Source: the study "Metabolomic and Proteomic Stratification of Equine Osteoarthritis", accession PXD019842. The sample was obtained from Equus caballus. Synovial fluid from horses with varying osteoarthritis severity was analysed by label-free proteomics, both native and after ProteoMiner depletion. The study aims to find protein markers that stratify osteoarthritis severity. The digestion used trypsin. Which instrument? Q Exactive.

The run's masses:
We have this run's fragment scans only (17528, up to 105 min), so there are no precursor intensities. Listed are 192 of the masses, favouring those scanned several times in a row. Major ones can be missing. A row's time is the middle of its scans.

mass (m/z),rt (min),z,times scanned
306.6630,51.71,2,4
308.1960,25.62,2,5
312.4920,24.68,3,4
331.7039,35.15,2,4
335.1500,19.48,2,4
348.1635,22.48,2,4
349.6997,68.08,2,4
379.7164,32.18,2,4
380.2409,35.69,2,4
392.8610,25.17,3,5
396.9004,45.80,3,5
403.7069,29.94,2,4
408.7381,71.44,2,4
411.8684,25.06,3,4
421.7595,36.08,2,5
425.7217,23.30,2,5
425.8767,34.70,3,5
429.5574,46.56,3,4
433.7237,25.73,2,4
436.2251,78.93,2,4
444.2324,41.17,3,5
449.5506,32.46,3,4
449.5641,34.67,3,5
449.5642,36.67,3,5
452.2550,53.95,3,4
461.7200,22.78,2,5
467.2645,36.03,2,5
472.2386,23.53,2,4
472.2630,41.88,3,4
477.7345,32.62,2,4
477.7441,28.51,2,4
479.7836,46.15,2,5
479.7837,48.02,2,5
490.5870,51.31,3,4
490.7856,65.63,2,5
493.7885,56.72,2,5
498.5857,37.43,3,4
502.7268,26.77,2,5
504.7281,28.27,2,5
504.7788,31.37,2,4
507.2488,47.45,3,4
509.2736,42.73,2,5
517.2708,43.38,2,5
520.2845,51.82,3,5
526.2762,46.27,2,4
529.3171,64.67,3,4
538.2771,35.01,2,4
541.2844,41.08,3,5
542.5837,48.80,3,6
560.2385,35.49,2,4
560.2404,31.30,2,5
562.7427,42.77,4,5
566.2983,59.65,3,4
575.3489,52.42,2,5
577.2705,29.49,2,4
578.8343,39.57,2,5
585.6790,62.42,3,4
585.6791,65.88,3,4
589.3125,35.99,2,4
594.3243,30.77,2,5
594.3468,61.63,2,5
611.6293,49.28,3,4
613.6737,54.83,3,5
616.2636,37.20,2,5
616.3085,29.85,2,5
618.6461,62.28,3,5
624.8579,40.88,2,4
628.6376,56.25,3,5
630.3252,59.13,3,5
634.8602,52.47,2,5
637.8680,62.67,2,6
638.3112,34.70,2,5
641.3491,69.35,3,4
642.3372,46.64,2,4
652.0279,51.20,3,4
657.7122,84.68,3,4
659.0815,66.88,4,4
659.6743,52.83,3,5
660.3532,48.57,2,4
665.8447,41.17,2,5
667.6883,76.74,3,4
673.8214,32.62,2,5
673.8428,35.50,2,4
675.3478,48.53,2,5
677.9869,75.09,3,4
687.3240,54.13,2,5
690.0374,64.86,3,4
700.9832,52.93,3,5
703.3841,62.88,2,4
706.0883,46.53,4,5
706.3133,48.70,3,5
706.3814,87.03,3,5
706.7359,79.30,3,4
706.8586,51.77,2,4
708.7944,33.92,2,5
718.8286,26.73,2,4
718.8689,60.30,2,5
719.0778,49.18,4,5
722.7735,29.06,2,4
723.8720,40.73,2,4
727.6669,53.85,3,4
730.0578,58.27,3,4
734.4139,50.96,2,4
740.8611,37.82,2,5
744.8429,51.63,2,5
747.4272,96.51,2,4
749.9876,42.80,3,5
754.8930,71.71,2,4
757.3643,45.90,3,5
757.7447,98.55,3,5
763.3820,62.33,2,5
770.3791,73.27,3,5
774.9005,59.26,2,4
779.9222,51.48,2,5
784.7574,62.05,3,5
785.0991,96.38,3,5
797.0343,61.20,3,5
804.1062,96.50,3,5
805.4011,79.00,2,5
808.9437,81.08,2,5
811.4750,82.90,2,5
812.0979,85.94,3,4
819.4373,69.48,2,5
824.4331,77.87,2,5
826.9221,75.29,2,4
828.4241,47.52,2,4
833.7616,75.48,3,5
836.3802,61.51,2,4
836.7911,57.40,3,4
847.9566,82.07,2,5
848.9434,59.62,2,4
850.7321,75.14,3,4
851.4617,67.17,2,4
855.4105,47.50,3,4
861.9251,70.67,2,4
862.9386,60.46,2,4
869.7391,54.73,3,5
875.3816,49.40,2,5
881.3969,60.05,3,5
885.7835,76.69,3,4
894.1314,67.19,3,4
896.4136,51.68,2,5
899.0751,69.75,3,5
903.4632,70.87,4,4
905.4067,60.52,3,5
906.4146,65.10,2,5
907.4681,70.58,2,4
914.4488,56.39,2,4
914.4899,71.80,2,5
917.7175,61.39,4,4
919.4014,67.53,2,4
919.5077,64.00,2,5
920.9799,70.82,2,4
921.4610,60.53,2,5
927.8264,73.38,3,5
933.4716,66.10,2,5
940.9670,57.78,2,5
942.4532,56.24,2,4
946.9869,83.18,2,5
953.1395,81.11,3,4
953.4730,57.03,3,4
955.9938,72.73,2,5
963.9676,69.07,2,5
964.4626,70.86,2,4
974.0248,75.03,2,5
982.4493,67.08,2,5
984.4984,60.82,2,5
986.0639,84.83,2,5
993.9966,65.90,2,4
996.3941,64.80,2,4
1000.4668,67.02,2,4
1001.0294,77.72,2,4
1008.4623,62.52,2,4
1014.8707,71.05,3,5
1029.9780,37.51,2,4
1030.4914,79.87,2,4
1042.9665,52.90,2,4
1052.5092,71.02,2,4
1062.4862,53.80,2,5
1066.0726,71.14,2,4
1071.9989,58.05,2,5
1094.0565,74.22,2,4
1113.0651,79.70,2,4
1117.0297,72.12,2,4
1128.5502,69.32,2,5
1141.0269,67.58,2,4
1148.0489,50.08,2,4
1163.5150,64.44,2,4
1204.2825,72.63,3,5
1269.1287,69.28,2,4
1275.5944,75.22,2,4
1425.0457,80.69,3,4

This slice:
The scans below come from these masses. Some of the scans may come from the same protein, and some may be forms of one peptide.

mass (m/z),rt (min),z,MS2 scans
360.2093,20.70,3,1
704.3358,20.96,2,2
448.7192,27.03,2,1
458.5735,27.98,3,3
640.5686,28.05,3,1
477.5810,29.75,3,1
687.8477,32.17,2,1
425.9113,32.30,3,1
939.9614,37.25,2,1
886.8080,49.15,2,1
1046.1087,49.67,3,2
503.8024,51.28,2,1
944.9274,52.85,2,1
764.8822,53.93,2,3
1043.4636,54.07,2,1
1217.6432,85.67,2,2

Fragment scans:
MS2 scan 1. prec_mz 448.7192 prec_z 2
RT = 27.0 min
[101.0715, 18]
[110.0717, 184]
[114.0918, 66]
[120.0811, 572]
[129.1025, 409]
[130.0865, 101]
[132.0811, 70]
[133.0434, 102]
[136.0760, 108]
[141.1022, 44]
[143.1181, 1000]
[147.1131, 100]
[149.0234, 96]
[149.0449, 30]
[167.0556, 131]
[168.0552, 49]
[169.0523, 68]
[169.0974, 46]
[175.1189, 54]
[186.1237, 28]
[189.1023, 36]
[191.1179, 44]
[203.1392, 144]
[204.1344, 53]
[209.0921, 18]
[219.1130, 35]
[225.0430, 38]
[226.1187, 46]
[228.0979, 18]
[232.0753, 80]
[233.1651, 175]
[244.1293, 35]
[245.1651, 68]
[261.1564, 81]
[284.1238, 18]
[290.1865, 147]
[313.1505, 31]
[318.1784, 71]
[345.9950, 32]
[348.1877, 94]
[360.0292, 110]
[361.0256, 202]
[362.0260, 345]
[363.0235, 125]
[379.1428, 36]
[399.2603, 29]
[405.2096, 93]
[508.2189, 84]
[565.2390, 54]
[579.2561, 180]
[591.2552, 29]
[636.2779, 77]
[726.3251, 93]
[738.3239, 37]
Candidates, best first:
1. IFSC(cam)QNK (very high)
From: SCY1 like pseudokinase 3 (SCYL3, A0A3Q2I2U0)
Explained peaks: 120.0811 = imm F | 129.1025 = y1-18 | 233.1651 = a2 | 133.0434 = imm C(cam) | 130.0865 = y1-17 | 147.1131 = y1 | 348.1877 = b3 | 508.2189 = b4 | 261.1564 = b2 | 636.2779 = b5 | 244.1293 = y2-17 | 101.0715 = imm Q

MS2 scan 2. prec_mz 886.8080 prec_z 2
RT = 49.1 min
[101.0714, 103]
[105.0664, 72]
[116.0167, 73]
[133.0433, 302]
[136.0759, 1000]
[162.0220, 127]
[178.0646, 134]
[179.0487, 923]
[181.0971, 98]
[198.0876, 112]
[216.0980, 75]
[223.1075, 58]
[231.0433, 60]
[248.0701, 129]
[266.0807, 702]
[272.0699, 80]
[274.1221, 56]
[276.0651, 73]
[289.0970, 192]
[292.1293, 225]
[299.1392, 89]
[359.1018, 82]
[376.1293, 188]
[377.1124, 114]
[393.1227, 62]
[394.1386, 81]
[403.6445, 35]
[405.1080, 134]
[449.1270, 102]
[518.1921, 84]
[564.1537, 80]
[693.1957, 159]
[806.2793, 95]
Candidates, best first:
1. C(cam)QC(cam)DELC(cam)SYYQSC(cam) (very high)
From: Vitronectin (VTN, F6V881)
Explained peaks: 136.0759 = imm Y | 179.0487 = y1 | 266.0807 = y2 | 133.0433 = a1 | 292.1293 = internal YQ | 289.0970 = b2 | 376.1293 = y3-18 | 693.1957 = b5 | 405.1080 = internal C(cam)DE | 248.0701 = y2-18 | 377.1124 = y3-17 | 198.0876 = internal QS-18 | 101.0714 = imm Q | 449.1270 = b3 | 806.2793 = b6 | 518.1921 = internal C(cam)DEL | 394.1386 = y3 | 564.1537 = b4 | 272.0699 = b2-17 | 216.0980 = internal QS | 276.0651 = internal C(cam)D | 274.1221 = internal LC(cam)

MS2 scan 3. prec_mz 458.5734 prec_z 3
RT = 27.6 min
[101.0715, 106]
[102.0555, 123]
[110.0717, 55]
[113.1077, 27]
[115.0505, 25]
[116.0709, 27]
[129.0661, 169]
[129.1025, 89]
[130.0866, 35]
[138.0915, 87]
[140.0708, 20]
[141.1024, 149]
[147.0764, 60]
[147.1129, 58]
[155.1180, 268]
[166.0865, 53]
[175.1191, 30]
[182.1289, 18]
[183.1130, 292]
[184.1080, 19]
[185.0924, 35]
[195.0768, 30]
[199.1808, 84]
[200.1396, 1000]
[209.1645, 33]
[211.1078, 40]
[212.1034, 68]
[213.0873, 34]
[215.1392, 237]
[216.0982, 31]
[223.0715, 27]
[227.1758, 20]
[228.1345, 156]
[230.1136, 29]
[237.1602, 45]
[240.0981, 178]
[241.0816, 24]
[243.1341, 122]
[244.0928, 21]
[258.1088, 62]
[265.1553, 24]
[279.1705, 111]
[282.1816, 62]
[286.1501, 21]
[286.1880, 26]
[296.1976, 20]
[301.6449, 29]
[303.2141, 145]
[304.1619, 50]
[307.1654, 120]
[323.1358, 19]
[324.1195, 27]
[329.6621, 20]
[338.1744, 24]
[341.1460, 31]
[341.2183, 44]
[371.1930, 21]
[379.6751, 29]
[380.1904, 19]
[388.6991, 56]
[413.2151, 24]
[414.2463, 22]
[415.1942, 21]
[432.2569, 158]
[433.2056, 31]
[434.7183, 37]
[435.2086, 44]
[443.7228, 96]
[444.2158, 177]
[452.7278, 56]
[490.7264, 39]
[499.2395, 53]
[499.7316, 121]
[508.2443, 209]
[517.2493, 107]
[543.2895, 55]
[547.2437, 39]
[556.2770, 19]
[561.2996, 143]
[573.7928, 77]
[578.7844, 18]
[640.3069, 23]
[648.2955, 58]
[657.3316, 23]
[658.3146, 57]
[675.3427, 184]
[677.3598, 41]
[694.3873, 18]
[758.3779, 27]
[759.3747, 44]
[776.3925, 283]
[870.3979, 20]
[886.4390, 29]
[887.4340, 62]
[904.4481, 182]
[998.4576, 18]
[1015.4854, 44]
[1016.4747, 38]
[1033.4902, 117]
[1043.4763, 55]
Candidates, best first:
1. NLIEQTNEERK (very high)
From: Clusterin (CLU, Q29482)
Explained peaks: 200.1396 = a2 | 776.3925 = y6 | 215.1392 = internal IE-28 | 508.2443 = y8-18^2 | 675.3427 = y5 | 904.4481 = y7 | 240.0981 = internal EQ-18 | 444.2158 = y7-17^2 | 432.2569 = y3 | 228.1345 = b2 | 303.2141 = y2 | 561.2996 = y4 | 102.0555 = imm E | 243.1341 = internal IE | 1033.4902 = y8 | 517.2493 = y8^2 | 101.0715 = imm Q | 443.7228 = y7-18^2 | 129.1025 = y1-18 | 199.1808 = internal LI-28 | 573.7928 = y9^2 | 212.1034 = internal QT-18 | 258.1088 = internal EQ | 147.1129 = y1 | 658.3146 = y5-17 | 452.7278 = y7^2 | 388.6991 = y6^2 | 543.2895 = y4-18 | 1015.4854 = y8-18 | 341.2183 = b3 | 211.1078 = b2-17 | 130.0866 = y1-17 | 216.0982 = internal TN | 230.1136 = internal QT | 886.4390 = y7-18 | 758.3779 = y6-18 | 286.1880 = y2-17 | 338.1744 = y5^2 | 657.3316 = y5-18 | 414.2463 = y3-18 | 415.1942 = internal EER | 286.1501 = internal ER | 371.1930 = internal IEQ | 244.0928 = internal NE | 227.1758 = internal LI | 329.6621 = y5-17^2

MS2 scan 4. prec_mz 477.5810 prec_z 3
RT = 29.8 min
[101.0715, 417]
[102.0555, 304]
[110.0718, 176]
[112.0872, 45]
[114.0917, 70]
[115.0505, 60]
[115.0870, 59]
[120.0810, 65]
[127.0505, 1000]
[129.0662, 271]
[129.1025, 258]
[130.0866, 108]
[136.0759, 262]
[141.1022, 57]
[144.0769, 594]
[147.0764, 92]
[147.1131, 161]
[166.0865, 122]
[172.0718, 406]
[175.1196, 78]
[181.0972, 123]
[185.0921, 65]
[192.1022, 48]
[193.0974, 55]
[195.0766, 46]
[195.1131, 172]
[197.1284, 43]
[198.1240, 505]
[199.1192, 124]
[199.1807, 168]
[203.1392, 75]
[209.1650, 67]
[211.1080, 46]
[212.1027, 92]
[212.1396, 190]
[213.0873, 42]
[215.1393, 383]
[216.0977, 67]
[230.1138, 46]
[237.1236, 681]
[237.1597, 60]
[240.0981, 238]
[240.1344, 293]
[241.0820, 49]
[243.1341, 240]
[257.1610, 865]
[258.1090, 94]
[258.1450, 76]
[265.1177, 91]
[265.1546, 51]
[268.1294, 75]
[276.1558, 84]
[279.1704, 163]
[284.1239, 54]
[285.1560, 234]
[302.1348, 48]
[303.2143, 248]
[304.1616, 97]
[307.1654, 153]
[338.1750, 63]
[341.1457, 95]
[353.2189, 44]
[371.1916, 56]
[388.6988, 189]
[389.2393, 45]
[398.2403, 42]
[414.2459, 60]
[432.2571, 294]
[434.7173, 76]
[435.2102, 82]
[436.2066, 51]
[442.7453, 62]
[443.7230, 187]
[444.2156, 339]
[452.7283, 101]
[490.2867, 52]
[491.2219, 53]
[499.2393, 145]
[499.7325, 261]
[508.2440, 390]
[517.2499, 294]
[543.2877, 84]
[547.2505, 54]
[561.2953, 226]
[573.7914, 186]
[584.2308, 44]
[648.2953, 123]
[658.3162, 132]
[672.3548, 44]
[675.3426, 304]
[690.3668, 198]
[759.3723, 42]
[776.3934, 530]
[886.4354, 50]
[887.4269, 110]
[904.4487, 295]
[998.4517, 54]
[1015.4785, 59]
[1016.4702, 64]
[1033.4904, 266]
Relative to scan 3, this peptide measures about 57.02 Da heavier. The peaks in common include scan 3's y5^2, y6, y6^2, y7, y7^2, y8, y8^2 and y9^2. Moved by the same mass: that scan's b2 to 285.1560, b3 to 398.2403.
Candidates, best first:
1. (cam)-NLIEQTNEERK (high)
From: Clusterin (CLU, Q29482)
Explained peaks: 257.1610 = a2 | 144.0769 = a1 | 776.3934 = y6 | 101.0715 = imm Q | 172.0718 = b1 | 508.2440 = y8-18^2 | 215.1393 = internal IE-28 | 444.2156 = y7-17^2 | 675.3426 = y5 | 102.0555 = imm E | 904.4487 = y7 | 517.2499 = y8^2 | 432.2571 = y3 | 1033.4904 = y8 | 129.1025 = y1-18 | 303.2143 = y2 | 243.1341 = internal IE | 240.0981 = internal EQ-18 | 285.1560 = b2 | 561.2953 = y4 | 388.6988 = y6^2 | 443.7230 = y7-18^2 | 573.7914 = y9^2 | 147.1131 = y1 | 658.3162 = y5-17 | 887.4269 = y7-17 | 130.0866 = y1-17 | 452.7283 = y7^2 | 258.1090 = internal EQ | 212.1027 = internal QT-18 | 543.2877 = y4-18 | 268.1294 = b2-17 | 216.0977 = internal TN | 1016.4702 = y8-17 | 338.1750 = y5^2 | 414.2459 = y3-18 | 1015.4785 = y8-18 | 371.1916 = internal IEQ | 886.4354 = y7-18 | 230.1138 = internal QT | 112.0872 = imm R-17 | 398.2403 = b3

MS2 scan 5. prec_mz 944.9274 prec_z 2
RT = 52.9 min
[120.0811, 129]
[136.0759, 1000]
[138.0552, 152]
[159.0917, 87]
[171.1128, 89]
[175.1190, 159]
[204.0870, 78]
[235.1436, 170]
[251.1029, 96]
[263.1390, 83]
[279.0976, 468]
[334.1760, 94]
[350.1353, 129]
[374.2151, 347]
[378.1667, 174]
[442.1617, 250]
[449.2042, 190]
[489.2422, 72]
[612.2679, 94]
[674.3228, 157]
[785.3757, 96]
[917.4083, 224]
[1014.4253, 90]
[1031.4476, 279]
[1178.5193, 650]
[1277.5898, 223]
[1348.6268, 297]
Candidates, best first:
1. YDYVAVFNGGEANDAQR (very high)
From: Procollagen C-endopeptidase enhancer 2 (PCOLCE2, A0A9L0S491)
Explained peaks: 136.0759 = imm Y | 1178.5193 = y11 | 279.0976 = b2 | 374.2151 = y3 | 1348.6268 = y13 | 1031.4476 = y10 | 442.1617 = b3 | 917.4083 = y9 | 1277.5898 = y12 | 449.2042 = internal DYVA | 378.1667 = internal DYV | 235.1436 = internal YV-28 | 175.1190 = y1 | 674.3228 = y6 | 120.0811 = imm F | 251.1029 = a2 | 334.1760 = internal YVA | 612.2679 = b5 | 1014.4253 = y10-17 | 171.1128 = internal VA | 263.1390 = internal YV | 489.2422 = y4

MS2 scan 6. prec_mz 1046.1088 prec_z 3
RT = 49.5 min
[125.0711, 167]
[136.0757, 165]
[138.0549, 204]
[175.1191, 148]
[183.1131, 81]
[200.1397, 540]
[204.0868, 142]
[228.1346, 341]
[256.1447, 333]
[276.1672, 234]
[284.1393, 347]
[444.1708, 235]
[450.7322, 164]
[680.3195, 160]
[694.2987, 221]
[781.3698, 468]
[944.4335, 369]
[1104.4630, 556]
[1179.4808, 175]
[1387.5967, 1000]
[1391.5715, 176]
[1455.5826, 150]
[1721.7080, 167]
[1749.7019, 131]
Candidates, best first:
1. NLDENYC(cam)RNPDGETAPWC(cam)YTTSSETR (high)
From: Plasminogen (PLG, A0A9L0SQ87)
Explained peaks: 1387.5967 = y11 | 1104.4630 = y9 | 200.1397 = a2 | 781.3698 = y7 | 944.4335 = y8 | 284.1393 = internal PW | 228.1346 = b2 | 256.1447 = internal PW-28 | 444.1708 = internal PWC(cam) | 276.1672 = y2 | 694.2987 = y11^2 | 1391.5715 = b11 | 1179.4808 = b9 | 136.0757 = imm Y | 680.3195 = y6 | 175.1191 = y1 | 1749.7019 = b15

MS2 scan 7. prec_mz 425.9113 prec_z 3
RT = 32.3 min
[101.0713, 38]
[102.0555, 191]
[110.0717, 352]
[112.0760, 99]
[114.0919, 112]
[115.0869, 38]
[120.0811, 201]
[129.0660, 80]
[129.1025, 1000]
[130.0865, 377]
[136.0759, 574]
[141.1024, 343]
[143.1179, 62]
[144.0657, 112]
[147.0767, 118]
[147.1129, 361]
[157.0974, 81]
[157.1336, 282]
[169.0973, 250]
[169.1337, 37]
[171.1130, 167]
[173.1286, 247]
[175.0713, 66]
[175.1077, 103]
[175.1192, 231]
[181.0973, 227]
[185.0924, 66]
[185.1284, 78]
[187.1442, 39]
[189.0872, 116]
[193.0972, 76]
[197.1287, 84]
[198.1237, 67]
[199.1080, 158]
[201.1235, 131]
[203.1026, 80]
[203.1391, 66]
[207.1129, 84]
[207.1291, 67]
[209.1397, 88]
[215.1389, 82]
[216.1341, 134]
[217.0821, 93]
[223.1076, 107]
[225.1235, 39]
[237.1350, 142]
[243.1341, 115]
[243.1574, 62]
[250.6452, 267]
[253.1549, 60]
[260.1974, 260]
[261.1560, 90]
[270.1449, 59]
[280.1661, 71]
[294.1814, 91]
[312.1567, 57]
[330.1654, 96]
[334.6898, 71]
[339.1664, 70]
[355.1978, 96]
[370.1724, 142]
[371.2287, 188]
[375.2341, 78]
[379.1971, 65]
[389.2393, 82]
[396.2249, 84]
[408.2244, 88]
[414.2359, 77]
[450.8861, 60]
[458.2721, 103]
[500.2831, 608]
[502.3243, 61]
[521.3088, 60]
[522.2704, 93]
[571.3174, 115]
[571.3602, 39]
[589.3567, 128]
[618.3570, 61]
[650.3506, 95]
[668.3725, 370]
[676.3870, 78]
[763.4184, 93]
Candidates, best first:
1. SKPTVSSSIELK (very high)
From: Apolipoprotein B (APOB, A0A3Q2HRX3)
Explained peaks: 129.1025 = y1-18 | 130.0865 = y1-17 | 147.1129 = y1 | 260.1974 = y2 | 102.0555 = imm E | 371.2287 = y3-18 | 199.1080 = b2-17 | 216.1341 = b2 | 589.3567 = y5 | 763.4184 = y7 | 396.2249 = b4-18 | 389.2393 = y3 | 157.0974 = b3^2 | 676.3870 = y6 | 414.2359 = b4 | 198.1237 = b2-18 | 502.3243 = y4

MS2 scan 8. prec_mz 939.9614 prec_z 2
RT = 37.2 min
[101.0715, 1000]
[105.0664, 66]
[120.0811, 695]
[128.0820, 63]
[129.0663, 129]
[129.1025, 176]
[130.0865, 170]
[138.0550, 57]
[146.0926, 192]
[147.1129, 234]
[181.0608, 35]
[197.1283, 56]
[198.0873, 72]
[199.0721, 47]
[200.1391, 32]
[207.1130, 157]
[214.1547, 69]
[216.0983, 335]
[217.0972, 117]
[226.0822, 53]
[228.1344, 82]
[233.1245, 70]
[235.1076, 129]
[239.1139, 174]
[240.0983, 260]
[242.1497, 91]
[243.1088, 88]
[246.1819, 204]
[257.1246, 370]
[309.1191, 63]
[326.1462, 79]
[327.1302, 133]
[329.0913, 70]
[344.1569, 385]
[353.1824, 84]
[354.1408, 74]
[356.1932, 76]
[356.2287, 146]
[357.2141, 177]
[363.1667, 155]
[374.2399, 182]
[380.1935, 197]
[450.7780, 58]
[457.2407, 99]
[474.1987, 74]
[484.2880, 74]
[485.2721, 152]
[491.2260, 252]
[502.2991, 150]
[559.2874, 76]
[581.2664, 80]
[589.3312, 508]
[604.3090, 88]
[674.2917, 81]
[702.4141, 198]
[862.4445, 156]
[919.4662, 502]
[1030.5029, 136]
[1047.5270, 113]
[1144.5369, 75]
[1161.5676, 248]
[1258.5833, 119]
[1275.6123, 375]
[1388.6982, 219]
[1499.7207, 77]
Candidates, best first:
1. FSQQLNNQGC(cam)LSQQVK (very high)
From: Alpha-2-macroglobulin (A2M, F6RI47)
Explained peaks: 101.0715 = imm Q | 120.0811 = imm F | 589.3312 = y5 | 919.4662 = y8 | 344.1569 = internal SQQ | 1275.6123 = y11 | 257.1246 = internal QQ | 216.0983 = internal SQ | 491.2260 = b4 | 1161.5676 = y10 | 147.1129 = y1 | 1388.6982 = y12 | 246.1819 = y2 | 702.4141 = y6 | 374.2399 = y3 | 357.2141 = y3-17 | 129.1025 = y1-18 | 130.0865 = y1-17 | 207.1130 = a2 | 862.4445 = y7 | 363.1667 = b3 | 485.2721 = y4-17 | 502.2991 = y4 | 356.2287 = y3-18 | 1030.5029 = y9-17 | 235.1076 = b2 | 1258.5833 = y11-17 | 217.0972 = b2-18 | 1047.5270 = y9 | 457.2407 = internal SQQL | 242.1497 = internal QL | 604.3090 = b5 | 243.1088 = internal NQ | 228.1344 = internal LN | 326.1462 = internal SQQ-18 | 1499.7207 = y13-17 | 356.1932 = internal QLN | 1144.5369 = y10-17 | 474.1987 = b4-17 | 484.2880 = y4-18 | 198.0873 = internal SQ-18 | 214.1547 = internal QL-28 | 200.1391 = internal LN-28

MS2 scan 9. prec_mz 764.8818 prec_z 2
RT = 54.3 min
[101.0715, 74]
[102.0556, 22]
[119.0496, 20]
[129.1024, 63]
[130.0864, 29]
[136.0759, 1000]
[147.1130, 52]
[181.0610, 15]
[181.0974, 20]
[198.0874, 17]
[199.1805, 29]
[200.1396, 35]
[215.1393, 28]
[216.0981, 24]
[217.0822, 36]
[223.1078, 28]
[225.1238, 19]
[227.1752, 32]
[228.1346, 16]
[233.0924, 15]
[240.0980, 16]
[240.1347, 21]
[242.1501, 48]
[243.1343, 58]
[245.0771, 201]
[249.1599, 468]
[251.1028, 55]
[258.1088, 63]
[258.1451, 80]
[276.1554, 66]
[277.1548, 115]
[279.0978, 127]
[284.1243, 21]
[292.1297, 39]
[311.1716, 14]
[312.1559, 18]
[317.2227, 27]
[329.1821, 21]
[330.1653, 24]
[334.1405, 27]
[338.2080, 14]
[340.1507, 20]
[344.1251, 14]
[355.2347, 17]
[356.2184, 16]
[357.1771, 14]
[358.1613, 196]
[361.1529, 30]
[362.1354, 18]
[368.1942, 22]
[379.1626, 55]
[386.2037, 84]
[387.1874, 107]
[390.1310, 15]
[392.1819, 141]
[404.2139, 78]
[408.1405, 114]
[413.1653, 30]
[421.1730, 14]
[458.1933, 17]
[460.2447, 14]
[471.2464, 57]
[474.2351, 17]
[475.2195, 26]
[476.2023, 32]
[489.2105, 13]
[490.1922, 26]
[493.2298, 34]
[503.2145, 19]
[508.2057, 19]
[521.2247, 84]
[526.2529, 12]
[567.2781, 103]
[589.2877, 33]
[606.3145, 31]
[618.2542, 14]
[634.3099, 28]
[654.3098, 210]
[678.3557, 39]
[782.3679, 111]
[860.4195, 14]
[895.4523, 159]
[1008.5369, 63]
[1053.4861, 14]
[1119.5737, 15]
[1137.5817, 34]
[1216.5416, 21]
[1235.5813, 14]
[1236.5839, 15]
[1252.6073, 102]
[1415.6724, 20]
Candidates, best first:
1. LYDELLQSYQEK (very high)
From: Clusterin (CLU, Q29482)
Explained peaks: 136.0759 = imm Y | 249.1599 = a2 | 654.3098 = y5 | 245.0771 = internal DE | 358.1613 = internal DEL | 895.4523 = y7 | 392.1819 = b3 | 279.0978 = internal YD | 277.1548 = b2 | 408.1405 = internal YDE | 782.3679 = y6 | 387.1874 = y3-17 | 567.2781 = y4 | 1252.6073 = y10 | 521.2247 = b4 | 386.2037 = y3-18 | 258.1451 = y2-18 | 404.2139 = y3 | 101.0715 = imm Q | 276.1554 = y2 | 258.1088 = internal QE | 1008.5369 = y8 | 129.1024 = y1-18 | 243.1343 = internal EL | 471.2464 = internal DELL | 251.1028 = internal SY | 379.1626 = internal QSY | 147.1130 = y1 | 242.1501 = internal LQ | 292.1297 = internal YQ | 217.0822 = internal DE-28 | 493.2298 = a4 | 1137.5817 = y9 | 227.1752 = internal LL | 606.3145 = a5 | 361.1529 = internal QSY-18 | 130.0864 = y1-17 | 199.1805 = internal LL-28 | 215.1393 = internal EL-28 | 634.3099 = b5 | 223.1078 = internal SY-28 | 216.0981 = internal QS | 102.0556 = imm E | 329.1821 = internal LQS | 1415.6724 = y11 | 340.1507 = internal DEL-18 | 508.2057 = internal SYQE | 225.1238 = internal EL-18 | 503.2145 = b4-18 | 355.2347 = internal LLQ | 198.0874 = internal QS-18 | 356.2184 = internal ELL | 240.0980 = internal QE-18 | 390.1310 = internal YDE-18 | 1119.5737 = y9-18 | 233.0924 = internal SY-18 | 1236.5839 = b10-17 | 421.1730 = internal YQE | 338.2080 = internal ELL-18 | 311.1716 = internal LQS-18

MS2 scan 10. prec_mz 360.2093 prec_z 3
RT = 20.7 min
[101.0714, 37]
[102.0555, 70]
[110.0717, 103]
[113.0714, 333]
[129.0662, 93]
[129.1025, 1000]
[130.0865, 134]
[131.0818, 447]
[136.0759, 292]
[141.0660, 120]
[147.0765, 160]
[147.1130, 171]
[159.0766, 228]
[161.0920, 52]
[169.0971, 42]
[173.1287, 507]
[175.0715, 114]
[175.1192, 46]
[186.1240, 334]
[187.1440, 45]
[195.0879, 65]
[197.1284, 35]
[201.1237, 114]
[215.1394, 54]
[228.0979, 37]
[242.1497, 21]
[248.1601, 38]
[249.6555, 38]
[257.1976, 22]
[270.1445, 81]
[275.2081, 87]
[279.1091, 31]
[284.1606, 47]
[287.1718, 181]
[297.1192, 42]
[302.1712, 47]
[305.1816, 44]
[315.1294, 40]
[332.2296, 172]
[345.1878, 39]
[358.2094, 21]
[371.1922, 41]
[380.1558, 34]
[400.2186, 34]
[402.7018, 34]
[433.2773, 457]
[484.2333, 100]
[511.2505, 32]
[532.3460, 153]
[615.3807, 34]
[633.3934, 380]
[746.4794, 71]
Candidates, best first:
1. GTSSITVTGKK (very high)
From: Plasminogen (PLG, A0A9L0SQ87)
Explained peaks: 129.1025 = y1-18 | 433.2773 = y4 | 131.0818 = a2 | 633.3934 = y6 | 159.0766 = b2 | 287.1718 = internal TGK | 332.2296 = y3 | 147.1130 = y1 | 532.3460 = y5 | 130.0865 = y1-17 | 141.0660 = b2-18 | 275.2081 = y2 | 746.4794 = y7 | 302.1712 = internal SIT | 284.1606 = internal SIT-18 | 315.1294 = b4-18 | 228.0979 = b3-18 | 615.3807 = y6-18 | 257.1976 = y2-18

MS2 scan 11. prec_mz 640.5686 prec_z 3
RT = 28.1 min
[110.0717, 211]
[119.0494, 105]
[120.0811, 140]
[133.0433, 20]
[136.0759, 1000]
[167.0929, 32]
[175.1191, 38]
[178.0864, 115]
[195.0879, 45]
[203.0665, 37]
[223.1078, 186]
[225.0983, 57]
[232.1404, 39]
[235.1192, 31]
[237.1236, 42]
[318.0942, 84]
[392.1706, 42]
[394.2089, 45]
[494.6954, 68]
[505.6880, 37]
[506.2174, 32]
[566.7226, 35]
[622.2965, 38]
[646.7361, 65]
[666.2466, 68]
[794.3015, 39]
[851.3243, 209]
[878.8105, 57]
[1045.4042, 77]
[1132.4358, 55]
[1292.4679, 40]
Candidates, best first:
1. YSDDFC(cam)SGHGQC(cam)NC(cam)GR (very high)
From: Integrin beta-like protein 1 (ITGBL1, A0A9L0SZM1)
Explained peaks: 136.0759 = imm Y | 110.0717 = imm H | 851.3243 = y7 | 223.1078 = a2 | 120.0811 = imm F | 318.0942 = internal SDD | 1045.4042 = y9 | 666.2466 = y5 | 494.6954 = y8^2 | 646.7361 = y11^2 | 878.8105 = y15^2 | 1132.4358 = y10 | 195.0879 = internal GH | 392.1706 = y3 | 1292.4679 = y11 | 232.1404 = y2 | 794.3015 = y6 | 175.1191 = y1 | 203.0665 = internal SD | 566.7226 = y10^2 | 506.2174 = y4 | 167.0929 = internal GH-28 | 133.0433 = imm C(cam)

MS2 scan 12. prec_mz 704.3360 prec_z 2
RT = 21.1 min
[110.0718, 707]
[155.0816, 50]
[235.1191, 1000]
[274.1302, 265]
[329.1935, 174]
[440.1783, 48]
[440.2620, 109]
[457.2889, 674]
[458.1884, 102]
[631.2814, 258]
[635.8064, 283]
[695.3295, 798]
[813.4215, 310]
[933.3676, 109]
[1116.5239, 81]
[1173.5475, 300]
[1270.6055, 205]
Candidates, best first:
1. HPGSSEPGSDGPRK (high)
From: Fibrinogen alpha chain (FGA, A0A3Q2HTG2)
Explained peaks: 235.1191 = b2 | 695.3295 = precursor-18^2 | 110.0718 = imm H | 457.2889 = y4 | 813.4215 = y8 | 1173.5475 = y12 | 635.8064 = y13^2 | 274.1302 = b3-18 | 631.2814 = b13^2 | 1270.6055 = y13 | 440.2620 = y4-17 | 933.3676 = b10-18 | 458.1884 = internal PGSSE | 1116.5239 = y11 | 155.0816 = internal PG

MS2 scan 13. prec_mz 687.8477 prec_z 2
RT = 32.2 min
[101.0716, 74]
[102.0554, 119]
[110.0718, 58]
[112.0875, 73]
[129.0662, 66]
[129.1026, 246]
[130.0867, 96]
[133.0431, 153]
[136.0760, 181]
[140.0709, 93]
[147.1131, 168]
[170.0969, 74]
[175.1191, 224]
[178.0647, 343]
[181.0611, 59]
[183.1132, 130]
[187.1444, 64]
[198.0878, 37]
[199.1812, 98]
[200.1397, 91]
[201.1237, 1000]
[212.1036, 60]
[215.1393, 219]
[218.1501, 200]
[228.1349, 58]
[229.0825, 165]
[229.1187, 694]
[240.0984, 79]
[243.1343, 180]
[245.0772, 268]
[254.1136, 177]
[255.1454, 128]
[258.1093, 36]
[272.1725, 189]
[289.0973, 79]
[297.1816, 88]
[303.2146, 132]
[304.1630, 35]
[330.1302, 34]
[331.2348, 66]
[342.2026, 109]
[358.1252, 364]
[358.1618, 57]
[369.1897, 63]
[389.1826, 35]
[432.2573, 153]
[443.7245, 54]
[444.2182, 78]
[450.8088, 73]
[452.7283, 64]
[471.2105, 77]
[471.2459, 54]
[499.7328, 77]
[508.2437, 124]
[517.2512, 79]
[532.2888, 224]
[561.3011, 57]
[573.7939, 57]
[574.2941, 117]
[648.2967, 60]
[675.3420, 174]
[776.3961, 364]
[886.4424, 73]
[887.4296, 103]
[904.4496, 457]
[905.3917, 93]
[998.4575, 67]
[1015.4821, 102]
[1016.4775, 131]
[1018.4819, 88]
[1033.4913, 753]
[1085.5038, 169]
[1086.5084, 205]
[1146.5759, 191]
Against scan 3, this peptide measures about 0.98 Da heavier. Shared peaks include scan 3's y4, y5, y6, y7, y7^2, y8, y8^2 and y9^2. Moved by the same mass: that scan's b2 to 229.1187, b3 to 342.2026.
Candidates, best first:
1. N(deam)LIEQTNEERK (very high)
From: Clusterin (CLU, Q29482)
Explained peaks: 201.1237 = a2 | 1033.4913 = y8 | 229.1187 = b2 | 904.4496 = y7 | 776.3961 = y6 | 129.1026 = y1-18 | 215.1393 = internal IE-28 | 1146.5759 = y9 | 243.1343 = internal IE | 675.3420 = y5 | 147.1131 = y1 | 432.2573 = y3 | 303.2146 = y2 | 508.2437 = y8-18^2 | 102.0554 = imm E | 342.2026 = b3 | 887.4296 = y7-17 | 1015.4821 = y8-18 | 130.0867 = y1-17 | 240.0984 = internal EQ-18 | 517.2512 = y8^2 | 444.2182 = y7-17^2 | 101.0716 = imm Q | 886.4424 = y7-18 | 112.0875 = imm R-17 | 452.7283 = y7^2 | 561.3011 = y4 | 573.7939 = y9^2 | 443.7245 = y7-18^2 | 471.2459 = b4 | 258.1093 = internal EQ

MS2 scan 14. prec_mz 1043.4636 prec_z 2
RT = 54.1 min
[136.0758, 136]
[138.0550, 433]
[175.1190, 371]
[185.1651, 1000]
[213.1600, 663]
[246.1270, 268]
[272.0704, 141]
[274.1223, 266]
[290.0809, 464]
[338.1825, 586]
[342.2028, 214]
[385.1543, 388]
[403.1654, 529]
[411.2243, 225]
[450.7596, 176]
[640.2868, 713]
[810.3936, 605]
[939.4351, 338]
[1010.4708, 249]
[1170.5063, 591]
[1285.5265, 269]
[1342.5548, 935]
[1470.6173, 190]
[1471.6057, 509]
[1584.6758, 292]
Candidates, best first:
1. LVEC(cam)LEGN(deam)C(cam)AEGLGMNYR (very high)
From: Prothrombin (F2, F7BFJ1)
Explained peaks: 185.1651 = a2 | 1342.5548 = y12 | 640.2868 = y5 | 213.1600 = b2 | 810.3936 = y7 | 1170.5063 = y10 | 338.1825 = y2 | 403.1654 = internal EC(cam)L | 1471.6057 = y13 | 290.0809 = internal EC(cam) | 385.1543 = internal EC(cam)L-18 | 175.1190 = y1 | 939.4351 = y8 | 1584.6758 = y14 | 1285.5265 = y11 | 246.1270 = internal C(cam)L-28 | 274.1223 = internal C(cam)L | 1010.4708 = y9 | 342.2028 = b3 | 272.0704 = internal EC(cam)-18 | 136.0758 = imm Y

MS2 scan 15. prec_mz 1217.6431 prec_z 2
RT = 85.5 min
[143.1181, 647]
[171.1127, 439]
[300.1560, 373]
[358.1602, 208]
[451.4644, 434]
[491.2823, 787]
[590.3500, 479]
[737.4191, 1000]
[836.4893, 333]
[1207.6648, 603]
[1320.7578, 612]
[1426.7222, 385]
Candidates, best first:
1. GIEAGSEDLEILSNGLVFVSSGLK (high)
From: Paraoxonase (PON1, A0A9L0T0M3)
Explained peaks: 737.4191 = y7 | 491.2823 = y5 | 143.1181 = a2 | 1320.7578 = y13 | 1207.6648 = y12 | 590.3500 = y6 | 171.1127 = b2 | 300.1560 = b3 | 836.4893 = y8 | 358.1602 = internal EDL

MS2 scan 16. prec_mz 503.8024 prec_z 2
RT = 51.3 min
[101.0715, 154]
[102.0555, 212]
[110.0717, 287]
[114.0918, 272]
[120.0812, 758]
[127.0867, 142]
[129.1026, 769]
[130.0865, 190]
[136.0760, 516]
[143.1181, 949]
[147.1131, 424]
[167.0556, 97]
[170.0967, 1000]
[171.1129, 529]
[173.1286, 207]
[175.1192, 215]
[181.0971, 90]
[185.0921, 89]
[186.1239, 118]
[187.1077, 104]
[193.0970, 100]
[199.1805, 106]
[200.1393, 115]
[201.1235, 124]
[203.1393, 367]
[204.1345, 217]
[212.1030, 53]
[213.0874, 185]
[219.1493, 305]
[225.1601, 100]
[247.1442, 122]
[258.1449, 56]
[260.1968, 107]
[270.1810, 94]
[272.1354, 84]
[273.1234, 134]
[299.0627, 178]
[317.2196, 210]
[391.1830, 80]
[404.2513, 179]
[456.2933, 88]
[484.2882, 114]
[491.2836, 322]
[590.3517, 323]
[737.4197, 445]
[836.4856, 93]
Against scan 15, the neutral mass is about 1427.68 Da lighter. Recurring here: scan 15's b2, y5, y6, y7 and y8.
Candidates, best first:
1. GLVFVSSGLK (very high)
From: Paraoxonase (PON1, A0A9L0T0M3)
Explained peaks: 143.1181 = a2 | 129.1026 = y1-18 | 120.0812 = imm F | 171.1129 = b2 | 737.4197 = y7 | 147.1131 = y1 | 590.3517 = y6 | 491.2836 = y5 | 219.1493 = internal VF-28 | 317.2196 = y3 | 130.0865 = y1-17 | 404.2513 = y4 | 247.1442 = internal VF | 260.1968 = y2 | 187.1077 = internal VS | 270.1810 = b3 | 836.4856 = y8 | 258.1449 = internal SGL

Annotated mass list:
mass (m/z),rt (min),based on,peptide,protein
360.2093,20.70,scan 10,GTSSITVTGKK,PLG
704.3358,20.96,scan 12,HPGSSEPGSDGPRK,FGA
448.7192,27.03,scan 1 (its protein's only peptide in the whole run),IFSC(cam)QNK,SCYL3 (rests on one peptide)
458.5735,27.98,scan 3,NLIEQTNEERK,CLU
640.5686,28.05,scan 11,YSDDFC(cam)SGHGQC(cam)NC(cam)GR,ITGBL1
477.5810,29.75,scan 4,(cam)-NLIEQTNEERK,CLU
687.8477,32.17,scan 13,N(deam)LIEQTNEERK,CLU
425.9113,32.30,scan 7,SKPTVSSSIELK,APOB
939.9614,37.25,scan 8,FSQQLNNQGC(cam)LSQQVK,A2M
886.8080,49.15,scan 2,C(cam)QC(cam)DELC(cam)SYYQSC(cam),VTN
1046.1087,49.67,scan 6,NLDENYC(cam)RNPDGETAPWC(cam)YTTSSETR,PLG
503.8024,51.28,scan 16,GLVFVSSGLK,PON1
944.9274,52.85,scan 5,YDYVAVFNGGEANDAQR,PCOLCE2
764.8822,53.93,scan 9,LYDELLQSYQEK,CLU
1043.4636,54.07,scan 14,LVEC(cam)LEGN(deam)C(cam)AEGLGMNYR,Prothrombin (F7BFJ1)
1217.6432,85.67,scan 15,GIEAGSEDLEILSNGLVFVSSGLK,PON1

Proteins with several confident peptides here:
- Scans 3, 4, 9 and 13: 2 peptides of Clusterin (CLU, Q29482). These scans cover residues 57-67 and 340-351 of its 449 residues.
- Scans 6 and 10: 2 peptides of Plasminogen (PLG, A0A9L0SQ87). These scans cover residues 385-410 and 454-464 of its 878 residues.
- Scans 15 and 16: 2 peptides of Paraoxonase (PON1, A0A9L0T0M3). These scans cover residues 47-70 of its 355 residues.